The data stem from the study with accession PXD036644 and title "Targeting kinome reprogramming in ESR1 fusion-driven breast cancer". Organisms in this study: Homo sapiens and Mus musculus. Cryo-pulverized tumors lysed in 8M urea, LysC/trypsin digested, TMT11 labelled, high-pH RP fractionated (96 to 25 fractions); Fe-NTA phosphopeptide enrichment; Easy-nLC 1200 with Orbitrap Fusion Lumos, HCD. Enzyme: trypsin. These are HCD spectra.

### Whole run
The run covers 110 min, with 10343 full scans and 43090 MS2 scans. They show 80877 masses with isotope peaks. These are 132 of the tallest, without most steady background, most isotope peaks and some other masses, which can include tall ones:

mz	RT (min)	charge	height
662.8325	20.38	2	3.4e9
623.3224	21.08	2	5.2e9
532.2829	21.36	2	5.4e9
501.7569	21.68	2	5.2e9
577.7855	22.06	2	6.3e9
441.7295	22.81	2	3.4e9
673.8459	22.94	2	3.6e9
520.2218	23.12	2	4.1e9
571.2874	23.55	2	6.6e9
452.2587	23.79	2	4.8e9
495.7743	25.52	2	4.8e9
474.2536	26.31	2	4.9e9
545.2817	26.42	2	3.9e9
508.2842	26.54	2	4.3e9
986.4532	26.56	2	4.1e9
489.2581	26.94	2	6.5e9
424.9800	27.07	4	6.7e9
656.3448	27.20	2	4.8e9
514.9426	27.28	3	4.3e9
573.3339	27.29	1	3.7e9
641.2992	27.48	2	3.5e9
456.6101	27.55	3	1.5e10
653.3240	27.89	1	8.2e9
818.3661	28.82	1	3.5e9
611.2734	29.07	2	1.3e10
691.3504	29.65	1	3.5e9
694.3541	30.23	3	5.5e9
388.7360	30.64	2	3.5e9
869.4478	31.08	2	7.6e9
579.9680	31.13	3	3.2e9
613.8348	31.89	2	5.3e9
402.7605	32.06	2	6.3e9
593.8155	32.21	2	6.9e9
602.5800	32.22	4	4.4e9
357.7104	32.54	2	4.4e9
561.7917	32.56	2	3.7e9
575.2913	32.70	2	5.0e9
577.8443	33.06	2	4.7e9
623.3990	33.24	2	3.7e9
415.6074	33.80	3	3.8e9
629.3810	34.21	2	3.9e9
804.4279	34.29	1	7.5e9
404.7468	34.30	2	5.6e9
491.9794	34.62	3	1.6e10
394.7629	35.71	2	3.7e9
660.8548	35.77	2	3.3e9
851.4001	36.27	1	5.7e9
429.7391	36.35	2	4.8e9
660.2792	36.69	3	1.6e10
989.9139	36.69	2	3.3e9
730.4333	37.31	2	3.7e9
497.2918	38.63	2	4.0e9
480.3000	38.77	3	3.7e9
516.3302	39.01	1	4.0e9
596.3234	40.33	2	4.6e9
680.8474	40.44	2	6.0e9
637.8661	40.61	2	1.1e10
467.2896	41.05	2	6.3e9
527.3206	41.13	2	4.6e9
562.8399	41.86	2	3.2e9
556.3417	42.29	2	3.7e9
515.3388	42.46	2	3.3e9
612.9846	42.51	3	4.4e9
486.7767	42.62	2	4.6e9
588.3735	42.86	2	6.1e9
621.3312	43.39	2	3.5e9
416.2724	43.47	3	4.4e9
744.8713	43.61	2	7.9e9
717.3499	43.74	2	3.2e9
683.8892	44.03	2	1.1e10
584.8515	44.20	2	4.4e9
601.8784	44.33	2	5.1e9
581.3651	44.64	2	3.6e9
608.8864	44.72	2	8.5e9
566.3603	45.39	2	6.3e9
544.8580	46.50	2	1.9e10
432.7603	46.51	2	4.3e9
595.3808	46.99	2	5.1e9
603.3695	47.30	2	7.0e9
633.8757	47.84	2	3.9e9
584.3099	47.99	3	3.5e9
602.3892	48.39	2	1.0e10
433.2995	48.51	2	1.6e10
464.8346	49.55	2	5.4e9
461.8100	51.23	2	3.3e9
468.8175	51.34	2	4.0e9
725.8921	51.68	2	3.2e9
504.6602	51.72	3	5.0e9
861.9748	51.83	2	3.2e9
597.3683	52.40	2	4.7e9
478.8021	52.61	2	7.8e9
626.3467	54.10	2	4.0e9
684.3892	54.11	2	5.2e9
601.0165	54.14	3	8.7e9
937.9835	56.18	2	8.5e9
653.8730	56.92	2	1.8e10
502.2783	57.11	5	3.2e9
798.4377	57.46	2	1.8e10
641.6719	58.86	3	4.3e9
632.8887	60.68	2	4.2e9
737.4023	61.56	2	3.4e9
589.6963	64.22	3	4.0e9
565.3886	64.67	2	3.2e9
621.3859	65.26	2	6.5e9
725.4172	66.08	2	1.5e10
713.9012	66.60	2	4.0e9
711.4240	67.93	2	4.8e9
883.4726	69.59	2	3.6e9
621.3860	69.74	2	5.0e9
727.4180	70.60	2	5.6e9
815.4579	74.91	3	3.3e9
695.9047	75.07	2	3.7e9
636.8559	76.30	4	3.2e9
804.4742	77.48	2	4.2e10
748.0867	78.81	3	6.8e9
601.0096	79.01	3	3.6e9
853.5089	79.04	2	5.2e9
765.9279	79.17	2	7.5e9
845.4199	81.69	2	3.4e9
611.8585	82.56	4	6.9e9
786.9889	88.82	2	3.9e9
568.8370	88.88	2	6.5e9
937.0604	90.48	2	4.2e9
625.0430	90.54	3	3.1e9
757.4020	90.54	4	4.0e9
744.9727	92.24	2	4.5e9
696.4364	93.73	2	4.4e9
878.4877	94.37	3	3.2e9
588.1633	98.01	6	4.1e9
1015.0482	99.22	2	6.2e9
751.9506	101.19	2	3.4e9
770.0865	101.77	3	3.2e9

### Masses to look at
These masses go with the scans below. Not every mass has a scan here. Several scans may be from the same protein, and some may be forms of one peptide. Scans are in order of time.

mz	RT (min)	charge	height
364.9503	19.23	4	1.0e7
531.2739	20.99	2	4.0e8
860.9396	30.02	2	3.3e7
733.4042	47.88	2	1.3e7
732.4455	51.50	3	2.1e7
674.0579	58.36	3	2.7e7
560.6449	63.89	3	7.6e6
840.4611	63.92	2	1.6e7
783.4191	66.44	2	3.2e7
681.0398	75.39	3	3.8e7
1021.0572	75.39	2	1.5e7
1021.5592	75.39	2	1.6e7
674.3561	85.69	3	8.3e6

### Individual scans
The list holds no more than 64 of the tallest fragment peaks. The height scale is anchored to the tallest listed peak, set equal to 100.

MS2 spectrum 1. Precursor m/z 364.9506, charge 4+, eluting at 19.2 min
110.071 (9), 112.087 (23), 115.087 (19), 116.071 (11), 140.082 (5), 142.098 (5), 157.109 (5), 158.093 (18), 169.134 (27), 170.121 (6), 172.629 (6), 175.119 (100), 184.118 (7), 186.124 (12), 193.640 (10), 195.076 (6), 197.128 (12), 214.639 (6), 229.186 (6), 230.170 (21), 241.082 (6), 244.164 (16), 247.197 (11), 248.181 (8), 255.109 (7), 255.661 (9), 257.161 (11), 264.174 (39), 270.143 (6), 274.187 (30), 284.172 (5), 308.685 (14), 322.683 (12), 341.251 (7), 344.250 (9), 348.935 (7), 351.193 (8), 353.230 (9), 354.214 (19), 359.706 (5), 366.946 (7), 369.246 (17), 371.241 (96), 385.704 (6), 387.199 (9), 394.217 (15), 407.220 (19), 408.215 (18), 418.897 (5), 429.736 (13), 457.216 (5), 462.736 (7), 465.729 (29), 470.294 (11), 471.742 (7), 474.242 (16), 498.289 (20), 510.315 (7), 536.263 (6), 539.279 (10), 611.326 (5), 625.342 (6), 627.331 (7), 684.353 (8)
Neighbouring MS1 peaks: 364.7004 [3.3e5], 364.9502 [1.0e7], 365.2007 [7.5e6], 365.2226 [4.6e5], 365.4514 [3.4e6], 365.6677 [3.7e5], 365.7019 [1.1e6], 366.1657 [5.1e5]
Peak labels: [(175.119, "y1"), (371.241, "y3"), (264.174, "y4++"), (274.187, "y2"), (465.729, "b6++"), (169.134, "internal PV-CO"), (112.087, "imm(R-NH3)"), (230.170, "intact tag"), (498.289, "b2-NH3"), (407.220, "y7++"), (354.214, "y3-NH3"), (408.215, "b5++"), (158.093, "y1-NH3"), (186.124, "y3++"), (197.128, "internal PV"), (322.683, "b3++"), (257.161, "y2-NH3"), (193.640, "b1++"), (353.230, "y3-H2O"), (255.661, "y4-NH3++"), (351.193, "b4++"), (684.353, "b4-NH3"), (627.331, "b3-NH3"), (510.315, "y4-NH3"), (462.736, "y8-H2O++"), (471.742, "y8++"), (625.342, "y5-NH3"), (536.263, "y9++"), (457.216, "b6-NH3++"), (157.109, "y1-H2O")]
Candidates:
1) [TMT6plex]-REEGNDRPVR | firm, 99%

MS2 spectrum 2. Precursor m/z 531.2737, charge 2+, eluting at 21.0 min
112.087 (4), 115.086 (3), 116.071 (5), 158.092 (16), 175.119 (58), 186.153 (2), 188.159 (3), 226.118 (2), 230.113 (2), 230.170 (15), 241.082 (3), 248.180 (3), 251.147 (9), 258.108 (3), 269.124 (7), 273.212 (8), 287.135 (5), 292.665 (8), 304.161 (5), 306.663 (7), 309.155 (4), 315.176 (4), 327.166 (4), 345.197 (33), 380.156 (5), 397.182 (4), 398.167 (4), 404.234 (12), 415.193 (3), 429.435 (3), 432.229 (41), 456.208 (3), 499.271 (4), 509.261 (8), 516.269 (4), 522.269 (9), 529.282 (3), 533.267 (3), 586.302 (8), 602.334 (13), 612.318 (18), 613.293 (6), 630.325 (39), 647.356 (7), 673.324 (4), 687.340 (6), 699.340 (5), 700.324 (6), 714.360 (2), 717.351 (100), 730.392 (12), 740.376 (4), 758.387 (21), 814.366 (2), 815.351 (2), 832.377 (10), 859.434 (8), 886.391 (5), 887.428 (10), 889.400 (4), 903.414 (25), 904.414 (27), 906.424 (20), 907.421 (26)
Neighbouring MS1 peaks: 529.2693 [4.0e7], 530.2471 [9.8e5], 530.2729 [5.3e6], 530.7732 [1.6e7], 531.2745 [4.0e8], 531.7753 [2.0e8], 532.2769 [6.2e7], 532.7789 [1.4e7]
Peak labels: [(717.351, "y6"), (175.119, "y1"), (432.229, "b2"), (630.325, "b4"), (345.197, "b1"), (758.387, "b5"), (612.318, "b4-H2O"), (158.092, "y1-NH3"), (230.170, "intact tag"), (602.334, "a4"), (404.234, "a2"), (730.392, "a5"), (887.428, "b6"), (522.269, "p-H2O++"), (859.434, "a6"), (613.293, "y5-NH3"), (700.324, "y6-NH3"), (287.135, "y2-NH3"), (699.340, "y6-H2O"), (304.161, "y2"), (309.155, "internal PTQ-H2O"), (327.166, "internal PTQ"), (112.087, "imm(R-NH3)"), (740.376, "b5-H2O"), (415.193, "y3-NH3"), (529.282, "b3"), (456.208, "internal PTQE"), (258.108, "internal QE"), (533.267, "y4"), (230.113, "internal TQ")]
Candidates:
1) [TMT6plex]-DSPTQER | firm, 99%

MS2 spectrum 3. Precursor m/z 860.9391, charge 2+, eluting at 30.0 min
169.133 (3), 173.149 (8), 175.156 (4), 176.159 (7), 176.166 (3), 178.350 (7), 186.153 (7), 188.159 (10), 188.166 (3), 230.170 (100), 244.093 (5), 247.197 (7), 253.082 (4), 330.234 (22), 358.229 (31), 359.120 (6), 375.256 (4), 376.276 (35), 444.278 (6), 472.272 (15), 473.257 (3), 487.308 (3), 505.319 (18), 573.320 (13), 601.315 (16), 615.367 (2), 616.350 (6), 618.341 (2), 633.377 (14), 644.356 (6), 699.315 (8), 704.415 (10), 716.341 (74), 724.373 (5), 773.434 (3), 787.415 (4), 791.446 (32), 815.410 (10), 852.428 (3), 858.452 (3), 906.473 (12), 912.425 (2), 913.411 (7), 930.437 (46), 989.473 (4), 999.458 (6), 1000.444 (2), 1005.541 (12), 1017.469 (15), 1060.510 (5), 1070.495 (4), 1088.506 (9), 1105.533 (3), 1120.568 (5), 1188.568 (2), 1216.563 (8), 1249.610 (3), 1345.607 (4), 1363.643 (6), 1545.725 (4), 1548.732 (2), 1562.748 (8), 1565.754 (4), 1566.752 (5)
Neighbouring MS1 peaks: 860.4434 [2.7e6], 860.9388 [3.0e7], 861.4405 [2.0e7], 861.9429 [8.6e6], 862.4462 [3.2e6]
Peak labels: [(230.170, "intact tag"), (716.341, "b4"), (930.437, "b6"), (376.276, "y1"), (791.446, "y5"), (358.229, "b1"), (330.234, "a1"), (505.319, "y2"), (601.315, "b3"), (472.272, "b2"), (1017.469, "b7"), (633.377, "y3"), (573.320, "a3"), (906.473, "y6"), (1005.541, "y7"), (815.410, "b5"), (704.415, "y4"), (1088.506, "b8"), (699.315, "b4-NH3"), (1216.563, "b9"), (913.411, "b6-NH3"), (616.350, "y3-NH3"), (444.278, "a2"), (999.458, "b7-H2O"), (1363.643, "y10"), (359.120, "internal NED"), (1060.510, "a8"), (1120.568, "y8"), (244.093, "internal NE"), (1345.607, "b10"), (989.473, "a7"), (787.415, "a5"), (1070.495, "b8-H2O"), (852.428, "p-NH3++"), (487.308, "y2-H2O"), (773.434, "y5-H2O"), (1249.610, "y9"), (615.367, "y3-H2O"), (1000.444, "b7-NH3"), (1188.568, "a9"), (912.425, "b6-H2O")]
Candidates:
1) [TMT6plex]-QNEDVDSAQEK[TMT6plex] | firm, 99%

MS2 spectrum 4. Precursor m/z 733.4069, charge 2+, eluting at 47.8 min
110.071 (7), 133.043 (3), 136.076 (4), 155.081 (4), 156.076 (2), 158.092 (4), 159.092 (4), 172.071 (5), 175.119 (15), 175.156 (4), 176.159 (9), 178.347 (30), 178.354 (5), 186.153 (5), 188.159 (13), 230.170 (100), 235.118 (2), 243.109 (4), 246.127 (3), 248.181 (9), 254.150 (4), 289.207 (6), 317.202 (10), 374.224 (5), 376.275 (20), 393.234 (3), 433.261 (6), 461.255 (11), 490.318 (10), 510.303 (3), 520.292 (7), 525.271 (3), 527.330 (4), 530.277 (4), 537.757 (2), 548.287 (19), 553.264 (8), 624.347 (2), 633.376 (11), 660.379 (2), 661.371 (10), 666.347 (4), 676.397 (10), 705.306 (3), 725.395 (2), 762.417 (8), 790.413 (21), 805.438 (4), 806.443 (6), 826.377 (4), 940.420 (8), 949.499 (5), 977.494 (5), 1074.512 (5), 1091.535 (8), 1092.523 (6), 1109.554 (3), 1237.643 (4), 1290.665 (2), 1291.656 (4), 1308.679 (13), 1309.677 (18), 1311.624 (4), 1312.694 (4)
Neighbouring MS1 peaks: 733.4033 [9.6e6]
Peak labels: [(230.170, "intact tag"), (790.413, "b6"), (376.275, "y1"), (548.287, "b4"), (461.255, "b3"), (633.376, "a5"), (490.318, "y2"), (661.371, "b5"), (676.397, "y3"), (317.202, "b1"), (762.417, "a6"), (520.292, "a4"), (433.261, "a3"), (289.207, "a1"), (374.224, "b2"), (805.438, "y4"), (159.092, "imm(W)"), (530.277, "b4-H2O")]
Candidates:
1) [TMT6plex]-SGSSLEWNK[TMT6plex] | firm, 99%
Probably mixed in: [TMT6plex]-YC[Carbamidomethyl]IC[Carbamidomethyl]NPGVVR [z=2] - y1 175.119, y5 527.330, b2 553.264, b3 666.347, b4 826.377, b5 940.420, y9 1074.512

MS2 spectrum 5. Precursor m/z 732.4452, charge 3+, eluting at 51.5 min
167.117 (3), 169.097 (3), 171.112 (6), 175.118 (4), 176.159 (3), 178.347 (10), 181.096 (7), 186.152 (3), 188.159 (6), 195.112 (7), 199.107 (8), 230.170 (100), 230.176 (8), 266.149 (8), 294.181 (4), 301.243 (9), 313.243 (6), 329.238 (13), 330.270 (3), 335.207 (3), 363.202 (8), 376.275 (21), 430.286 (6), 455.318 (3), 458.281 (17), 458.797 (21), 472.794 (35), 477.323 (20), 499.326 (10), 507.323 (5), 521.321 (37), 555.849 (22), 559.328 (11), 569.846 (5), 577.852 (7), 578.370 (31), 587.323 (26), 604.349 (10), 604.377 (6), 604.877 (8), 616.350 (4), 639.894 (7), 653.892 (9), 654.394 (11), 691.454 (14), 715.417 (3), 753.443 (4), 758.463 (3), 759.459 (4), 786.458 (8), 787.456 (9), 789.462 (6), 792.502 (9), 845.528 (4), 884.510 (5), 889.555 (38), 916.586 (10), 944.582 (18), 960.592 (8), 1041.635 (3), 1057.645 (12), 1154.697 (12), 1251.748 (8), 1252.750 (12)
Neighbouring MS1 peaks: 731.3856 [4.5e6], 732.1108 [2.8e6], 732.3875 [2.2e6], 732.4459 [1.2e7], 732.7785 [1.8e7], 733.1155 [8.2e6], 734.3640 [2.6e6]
Peak labels: [(230.170, "intact tag"), (889.555, "y6"), (521.321, "b5++"), (472.794, "b4++"), (578.370, "y3"), (587.323, "b3"), (376.275, "y1"), (477.323, "y2"), (944.582, "b4"), (458.281, "b2"), (691.454, "y4"), (329.238, "b1"), (1154.697, "y9"), (1252.750, "y10 13C"), (1057.645, "y8"), (654.394, "b8++ 13C"), (559.328, "a3"), (916.586, "a4"), (301.243, "a1"), (653.892, "b8++"), (792.502, "y5"), (363.202, "internal PPPA"), (960.592, "y7"), (1251.748, "y10"), (199.107, "internal PT"), (266.149, "internal PPA"), (195.112, "internal PP"), (577.852, "y9++"), (181.096, "internal PT-H2O"), (171.112, "internal PT-CO"), (430.286, "a2"), (569.846, "b6++"), (616.350, "internal EEK[TMT6plex]"), (1041.635, "b5"), (167.117, "internal PP-CO"), (169.097, "internal PA"), (455.318, "internal K[TMT6plex]P")]
Candidates:
1) [TMT6plex]-VEEK[TMT6plex]PPPAPTITTK[TMT6plex] | firm, 99%

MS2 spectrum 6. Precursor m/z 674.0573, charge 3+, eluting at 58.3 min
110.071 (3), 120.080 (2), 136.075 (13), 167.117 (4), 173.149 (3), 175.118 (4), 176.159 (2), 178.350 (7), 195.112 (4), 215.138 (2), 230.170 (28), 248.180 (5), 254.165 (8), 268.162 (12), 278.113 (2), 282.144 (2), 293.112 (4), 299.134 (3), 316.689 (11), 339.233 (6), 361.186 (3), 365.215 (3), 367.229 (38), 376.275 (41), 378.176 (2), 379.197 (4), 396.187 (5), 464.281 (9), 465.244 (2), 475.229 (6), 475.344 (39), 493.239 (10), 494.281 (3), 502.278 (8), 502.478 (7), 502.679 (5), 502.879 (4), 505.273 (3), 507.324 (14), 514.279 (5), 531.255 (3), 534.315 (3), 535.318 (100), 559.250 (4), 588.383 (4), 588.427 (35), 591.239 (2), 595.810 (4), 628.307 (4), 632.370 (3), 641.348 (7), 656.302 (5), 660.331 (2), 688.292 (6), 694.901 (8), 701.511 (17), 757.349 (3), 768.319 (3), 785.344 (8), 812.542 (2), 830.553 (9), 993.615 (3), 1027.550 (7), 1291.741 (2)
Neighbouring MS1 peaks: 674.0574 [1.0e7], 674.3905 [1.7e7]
Peak labels: [(535.318, "b3"), (376.275, "y1"), (475.344, "y2"), (367.229, "b1"), (588.427, "y3"), (230.170, "intact tag"), (701.511, "y4"), (507.324, "a3"), (136.075, "imm(Y)"), (268.162, "b3++"), (316.689, "b4++"), (493.239, "internal PPPSN"), (464.281, "b2"), (830.553, "y5"), (694.901, "y10++"), (1027.550, "b8"), (339.233, "a1"), (688.292, "internal PPSNYE"), (656.302, "internal PPPSNY"), (396.187, "internal PPSN"), (514.279, "b8++"), (595.810, "b9++"), (293.112, "internal YE"), (379.197, "internal PPPS"), (167.117, "internal PP-CO"), (559.250, "internal PPSNY"), (195.112, "internal PP"), (632.370, "b4"), (505.273, "b8-H2O++"), (299.134, "internal PSN"), (110.071, "imm(H)"), (993.615, "y6"), (365.215, "b5++"), (660.331, "b10++"), (282.144, "internal PPS"), (591.239, "internal PSNYE"), (278.113, "internal NY"), (812.542, "y5-H2O"), (1291.741, "y9")]
Candidates:
1) [TMT6plex]-HPAPPPSNYEILVK[TMT6plex] | firm, 99%

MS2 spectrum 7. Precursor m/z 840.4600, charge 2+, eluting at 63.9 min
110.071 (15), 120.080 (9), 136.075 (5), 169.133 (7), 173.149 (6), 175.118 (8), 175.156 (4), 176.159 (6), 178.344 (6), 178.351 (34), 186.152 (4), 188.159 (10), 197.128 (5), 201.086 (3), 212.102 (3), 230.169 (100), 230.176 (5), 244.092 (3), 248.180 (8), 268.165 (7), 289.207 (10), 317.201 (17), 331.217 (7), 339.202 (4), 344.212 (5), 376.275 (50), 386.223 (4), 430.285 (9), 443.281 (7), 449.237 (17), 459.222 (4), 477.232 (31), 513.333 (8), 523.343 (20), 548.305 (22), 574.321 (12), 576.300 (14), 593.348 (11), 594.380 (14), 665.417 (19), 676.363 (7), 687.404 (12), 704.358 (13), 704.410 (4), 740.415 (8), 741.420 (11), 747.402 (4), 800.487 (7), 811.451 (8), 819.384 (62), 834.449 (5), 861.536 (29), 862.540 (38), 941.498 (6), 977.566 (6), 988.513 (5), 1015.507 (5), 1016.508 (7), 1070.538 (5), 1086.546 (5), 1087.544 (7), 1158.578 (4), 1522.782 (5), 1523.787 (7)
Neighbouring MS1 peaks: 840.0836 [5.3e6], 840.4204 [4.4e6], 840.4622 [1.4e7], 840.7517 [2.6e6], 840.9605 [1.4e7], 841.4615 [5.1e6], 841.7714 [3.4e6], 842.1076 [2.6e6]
Peak labels: [(230.169, "intact tag"), (819.384, "b5"), (376.275, "y1"), (477.232, "b2"), (861.536, "y6"), (548.305, "a3"), (523.343, "y2"), (665.417, "y4"), (449.237, "a2"), (317.201, "b1"), (576.300, "b3"), (594.380, "y3"), (704.358, "b4"), (593.348, "y9-H2O++"), (289.207, "a1"), (120.080, "imm(F)"), (268.165, "internal PVA"), (169.133, "internal PV-CO"), (676.363, "a4"), (1015.507, "b7"), (1086.546, "b8"), (197.128, "internal PV"), (459.222, "b2-H2O"), (339.202, "internal PVAA"), (244.092, "internal QD")]
Candidates:
1) [TMT6plex]-SC[Carbamidomethyl]VQDPVAAFK[TMT6plex] | firm, 99%

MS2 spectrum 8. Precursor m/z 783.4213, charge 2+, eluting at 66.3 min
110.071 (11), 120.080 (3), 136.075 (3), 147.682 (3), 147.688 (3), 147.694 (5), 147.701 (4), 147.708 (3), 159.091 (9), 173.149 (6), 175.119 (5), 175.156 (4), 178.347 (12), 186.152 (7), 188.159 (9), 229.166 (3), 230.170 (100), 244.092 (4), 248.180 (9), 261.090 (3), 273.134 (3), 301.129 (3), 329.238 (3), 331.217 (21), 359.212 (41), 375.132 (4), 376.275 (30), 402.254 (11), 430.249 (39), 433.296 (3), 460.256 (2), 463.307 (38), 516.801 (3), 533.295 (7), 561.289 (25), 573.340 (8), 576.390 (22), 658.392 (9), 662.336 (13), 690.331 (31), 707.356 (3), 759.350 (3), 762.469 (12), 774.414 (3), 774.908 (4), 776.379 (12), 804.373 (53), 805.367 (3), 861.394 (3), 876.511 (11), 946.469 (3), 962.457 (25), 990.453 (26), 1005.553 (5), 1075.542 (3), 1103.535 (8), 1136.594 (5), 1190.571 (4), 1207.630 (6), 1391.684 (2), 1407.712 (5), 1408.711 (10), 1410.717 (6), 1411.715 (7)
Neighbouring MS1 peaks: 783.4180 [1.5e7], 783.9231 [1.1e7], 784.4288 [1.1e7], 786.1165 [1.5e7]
Peak labels: [(230.170, "intact tag"), (804.373, "b5"), (359.212, "b1"), (430.249, "b2"), (463.307, "y2"), (690.331, "b4"), (376.275, "y1"), (990.453, "b6"), (962.457, "a6"), (561.289, "b3"), (576.390, "y3"), (331.217, "a1"), (662.336, "a4"), (762.469, "y4"), (776.379, "a5"), (402.254, "a2"), (876.511, "y5"), (159.091, "imm(W)"), (1103.535, "b7"), (533.295, "a3"), (1207.630, "y8"), (1005.553, "y6"), (1136.594, "y7"), (1190.571, "b8"), (774.908, "p-NH3++"), (375.132, "internal MEN"), (244.092, "internal EN"), (273.134, "internal NW-CO"), (261.090, "internal ME"), (301.129, "internal NW"), (1075.542, "a7"), (774.414, "p-H2O++")]
Candidates:
1) [TMT6plex]-EAMENWISK[TMT6plex] | firm, 99%

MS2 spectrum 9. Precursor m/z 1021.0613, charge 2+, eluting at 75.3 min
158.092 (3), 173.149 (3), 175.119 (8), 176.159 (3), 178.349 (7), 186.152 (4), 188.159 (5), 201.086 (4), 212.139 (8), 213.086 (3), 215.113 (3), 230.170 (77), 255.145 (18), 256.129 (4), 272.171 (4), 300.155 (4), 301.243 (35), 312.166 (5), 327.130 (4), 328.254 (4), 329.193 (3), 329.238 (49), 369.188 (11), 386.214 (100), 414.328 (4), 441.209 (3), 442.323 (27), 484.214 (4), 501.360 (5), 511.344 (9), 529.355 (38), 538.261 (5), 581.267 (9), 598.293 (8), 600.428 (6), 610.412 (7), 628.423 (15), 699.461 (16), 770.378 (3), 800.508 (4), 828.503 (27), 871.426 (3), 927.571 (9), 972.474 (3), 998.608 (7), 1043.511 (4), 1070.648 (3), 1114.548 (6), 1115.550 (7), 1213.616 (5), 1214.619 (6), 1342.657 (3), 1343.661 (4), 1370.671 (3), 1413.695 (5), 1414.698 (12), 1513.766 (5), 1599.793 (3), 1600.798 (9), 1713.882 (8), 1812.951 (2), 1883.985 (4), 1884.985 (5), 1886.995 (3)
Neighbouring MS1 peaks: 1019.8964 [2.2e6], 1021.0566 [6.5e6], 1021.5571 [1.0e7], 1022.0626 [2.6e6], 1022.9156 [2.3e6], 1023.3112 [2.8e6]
Peak labels: [(386.214, "y4"), (230.170, "intact tag"), (329.238, "b1"), (529.355, "b3"), (301.243, "a1"), (442.323, "b2"), (828.503, "b6"), (255.145, "y2-NH3"), (699.461, "b5"), (628.423, "b4"), (369.188, "y4-NH3"), (511.344, "b3-H2O"), (581.267, "y6-NH3"), (927.571, "b7"), (175.119, "y1"), (598.293, "y6"), (1115.550, "y12 13C"), (998.608, "b8"), (610.412, "b4-H2O"), (1214.619, "y13 13C"), (600.428, "a4"), (1114.548, "y12"), (501.360, "a3"), (312.166, "y3-NH3"), (1213.616, "y13"), (1413.695, "y15"), (414.328, "a2"), (300.155, "internal VAE"), (1043.511, "y11"), (327.130, "internal PDGG"), (272.171, "y2"), (800.508, "a6"), (201.086, "internal AE"), (484.214, "y5-NH3"), (329.193, "y3"), (158.092, "y1-NH3"), (871.426, "y9"), (213.086, "internal PD"), (972.474, "y10"), (770.378, "y8"), (1342.657, "y14"), (1599.793, "y17")]
Candidates:
1) [TMT6plex]-VLSVAEVAATTATPDGGPR | firm, 99%

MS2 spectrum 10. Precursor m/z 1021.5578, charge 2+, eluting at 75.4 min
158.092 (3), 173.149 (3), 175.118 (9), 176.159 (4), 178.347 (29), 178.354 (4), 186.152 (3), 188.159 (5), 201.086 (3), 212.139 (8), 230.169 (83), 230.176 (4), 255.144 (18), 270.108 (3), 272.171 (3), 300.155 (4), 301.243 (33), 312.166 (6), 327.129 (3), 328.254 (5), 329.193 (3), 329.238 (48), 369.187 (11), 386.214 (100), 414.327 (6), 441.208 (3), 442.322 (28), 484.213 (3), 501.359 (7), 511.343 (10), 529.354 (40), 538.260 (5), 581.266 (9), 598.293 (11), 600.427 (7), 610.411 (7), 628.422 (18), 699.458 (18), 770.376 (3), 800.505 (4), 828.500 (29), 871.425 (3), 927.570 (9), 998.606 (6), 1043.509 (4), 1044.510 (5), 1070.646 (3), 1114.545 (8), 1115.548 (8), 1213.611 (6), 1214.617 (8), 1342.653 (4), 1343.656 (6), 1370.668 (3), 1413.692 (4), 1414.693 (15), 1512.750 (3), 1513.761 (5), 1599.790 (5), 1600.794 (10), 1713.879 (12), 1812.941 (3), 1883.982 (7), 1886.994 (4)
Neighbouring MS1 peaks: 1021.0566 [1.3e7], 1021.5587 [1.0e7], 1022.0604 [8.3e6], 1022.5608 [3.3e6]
Peak labels: [(386.214, "y4"), (230.169, "intact tag"), (329.238, "b1"), (529.354, "b3"), (301.243, "a1"), (828.500, "b6"), (442.322, "b2"), (699.458, "b5"), (255.144, "y2-NH3"), (628.422, "b4"), (1414.693, "y15 13C"), (598.293, "y6"), (369.187, "y4-NH3"), (1600.794, "y17 13C"), (511.343, "b3-H2O"), (175.118, "y1"), (927.570, "b7"), (581.266, "y6-NH3"), (1214.617, "y13 13C"), (1115.548, "y12 13C"), (1114.545, "y12"), (501.359, "a3"), (600.427, "a4"), (610.411, "b4-H2O"), (998.606, "b8"), (1213.611, "y13"), (312.166, "y3-NH3"), (414.327, "a2"), (1343.656, "y14 13C"), (1513.761, "y16 13C"), (1599.790, "y17"), (1044.510, "y11 13C"), (1413.692, "y15"), (1342.653, "y14"), (800.505, "a6"), (300.155, "internal VAE"), (1043.509, "y11"), (484.213, "y5-NH3"), (327.129, "internal PDGG"), (158.092, "y1-NH3"), (770.376, "y8"), (329.193, "y3"), (201.086, "internal AE"), (270.108, "internal PDG"), (871.425, "y9"), (272.171, "y2"), (1512.750, "y16")]
Candidates:
1) [TMT6plex]-VLSVAEVAATTATPDGGPR as its M+1 isotope | firm, 99%

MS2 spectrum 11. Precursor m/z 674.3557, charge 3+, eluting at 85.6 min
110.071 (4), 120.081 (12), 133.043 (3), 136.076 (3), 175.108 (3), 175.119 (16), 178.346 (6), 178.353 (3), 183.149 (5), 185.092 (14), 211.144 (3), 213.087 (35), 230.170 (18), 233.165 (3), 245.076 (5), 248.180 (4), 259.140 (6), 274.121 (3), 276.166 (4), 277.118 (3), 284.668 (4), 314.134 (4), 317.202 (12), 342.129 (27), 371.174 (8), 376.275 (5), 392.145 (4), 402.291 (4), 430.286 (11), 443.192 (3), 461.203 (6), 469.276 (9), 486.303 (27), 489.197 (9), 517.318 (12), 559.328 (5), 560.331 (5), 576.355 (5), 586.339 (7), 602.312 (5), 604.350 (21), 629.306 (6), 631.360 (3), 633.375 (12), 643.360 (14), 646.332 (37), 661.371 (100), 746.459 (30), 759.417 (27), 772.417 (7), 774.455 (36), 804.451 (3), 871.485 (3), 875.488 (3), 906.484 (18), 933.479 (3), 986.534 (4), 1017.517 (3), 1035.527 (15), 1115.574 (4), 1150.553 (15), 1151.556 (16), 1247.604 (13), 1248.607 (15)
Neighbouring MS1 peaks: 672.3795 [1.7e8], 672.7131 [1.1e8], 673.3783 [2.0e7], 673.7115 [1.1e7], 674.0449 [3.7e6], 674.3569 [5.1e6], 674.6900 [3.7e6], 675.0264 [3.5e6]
Peak labels: [(661.371, "b5"), (646.332, "y5"), (774.455, "b6"), (213.087, "internal PD"), (746.459, "a6"), (342.129, "internal PDE"), (759.417, "y6"), (486.303, "y4"), (604.350, "b4"), (906.484, "y7"), (230.170, "intact tag"), (175.119, "y1"), (1151.556, "y9 13C"), (1035.527, "y8"), (1150.553, "y9"), (1248.607, "y10 13C"), (185.092, "internal PD-CO"), (643.360, "b5-H2O"), (1247.604, "y10"), (120.081, "imm(F)"), (317.202, "b1"), (517.318, "b3"), (633.375, "a5"), (430.286, "b2"), (489.197, "internal PDEF"), (469.276, "y4-NH3"), (371.174, "internal IC[Carbamidomethyl]P"), (586.339, "b4-H2O"), (259.140, "y2-NH3"), (629.306, "y5-NH3"), (245.076, "internal DE"), (183.149, "internal IP-CO"), (576.355, "a4"), (392.145, "internal DEF"), (1115.574, "b9"), (402.291, "a2"), (276.166, "y2"), (986.534, "b8"), (211.144, "internal IP"), (1017.517, "y8-H2O"), (133.043, "imm(C(cam))"), (277.118, "internal EF"), (274.121, "internal IC[Carbamidomethyl]")]
Candidates:
1) [TMT6plex]-SLSSGIPDEFIC[Carbamidomethyl]PITR | firm, 99%

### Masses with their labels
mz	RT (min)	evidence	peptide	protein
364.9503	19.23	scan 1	[TMT6plex]-REEGNDRPVR	Prrc2c
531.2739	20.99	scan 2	[TMT6plex]-DSPTQER	PPP2R5D
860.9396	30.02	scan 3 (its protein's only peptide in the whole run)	[TMT6plex]-QNEDVDSAQEK[TMT6plex]	CNOT8 (rests on one peptide)
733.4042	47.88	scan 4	[TMT6plex]-SGSSLEWNK[TMT6plex]	TANC1
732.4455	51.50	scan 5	[TMT6plex]-VEEK[TMT6plex]PPPAPTITTK[TMT6plex]	Prrc2c
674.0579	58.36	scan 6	[TMT6plex]-HPAPPPSNYEILVK[TMT6plex]	DIS3
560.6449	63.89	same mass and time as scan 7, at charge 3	[TMT6plex]-SC[Carbamidomethyl]VQDPVAAFK[TMT6plex]	TANC1
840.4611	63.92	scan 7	[TMT6plex]-SC[Carbamidomethyl]VQDPVAAFK[TMT6plex]	TANC1
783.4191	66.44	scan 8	[TMT6plex]-EAMENWISK[TMT6plex]	WDSUB1
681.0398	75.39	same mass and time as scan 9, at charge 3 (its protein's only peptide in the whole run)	[TMT6plex]-VLSVAEVAATTATPDGGPR	NAA30 (rests on one peptide)
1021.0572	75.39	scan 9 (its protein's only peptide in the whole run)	[TMT6plex]-VLSVAEVAATTATPDGGPR	NAA30 (rests on one peptide)
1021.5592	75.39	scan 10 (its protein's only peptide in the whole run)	[TMT6plex]-VLSVAEVAATTATPDGGPR as its M+1 isotope	NAA30 (rests on one peptide)
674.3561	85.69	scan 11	[TMT6plex]-SLSSGIPDEFIC[Carbamidomethyl]PITR	WDSUB1

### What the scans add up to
- Scans 1 and 5: 2 peptides of Protein PRRC2C (Prrc2c, Q3TLH4, Mus musculus). These scans cover residues 977-986 and 2814-2827 of its 2846 residues.
- Scans 4 and 7: 2 peptides of Protein TANC1 (TANC1, Q9C0D5, Homo sapiens). These scans cover residues 240-248 and 556-566 of its 1861 residues.
- Scans 8 and 11: 2 peptides of WD repeat, SAM and U-box domain-containing protein 1 (WDSUB1, Q8N9V3, Homo sapiens). These scans cover residues 399-414 and 432-440 of its 476 residues.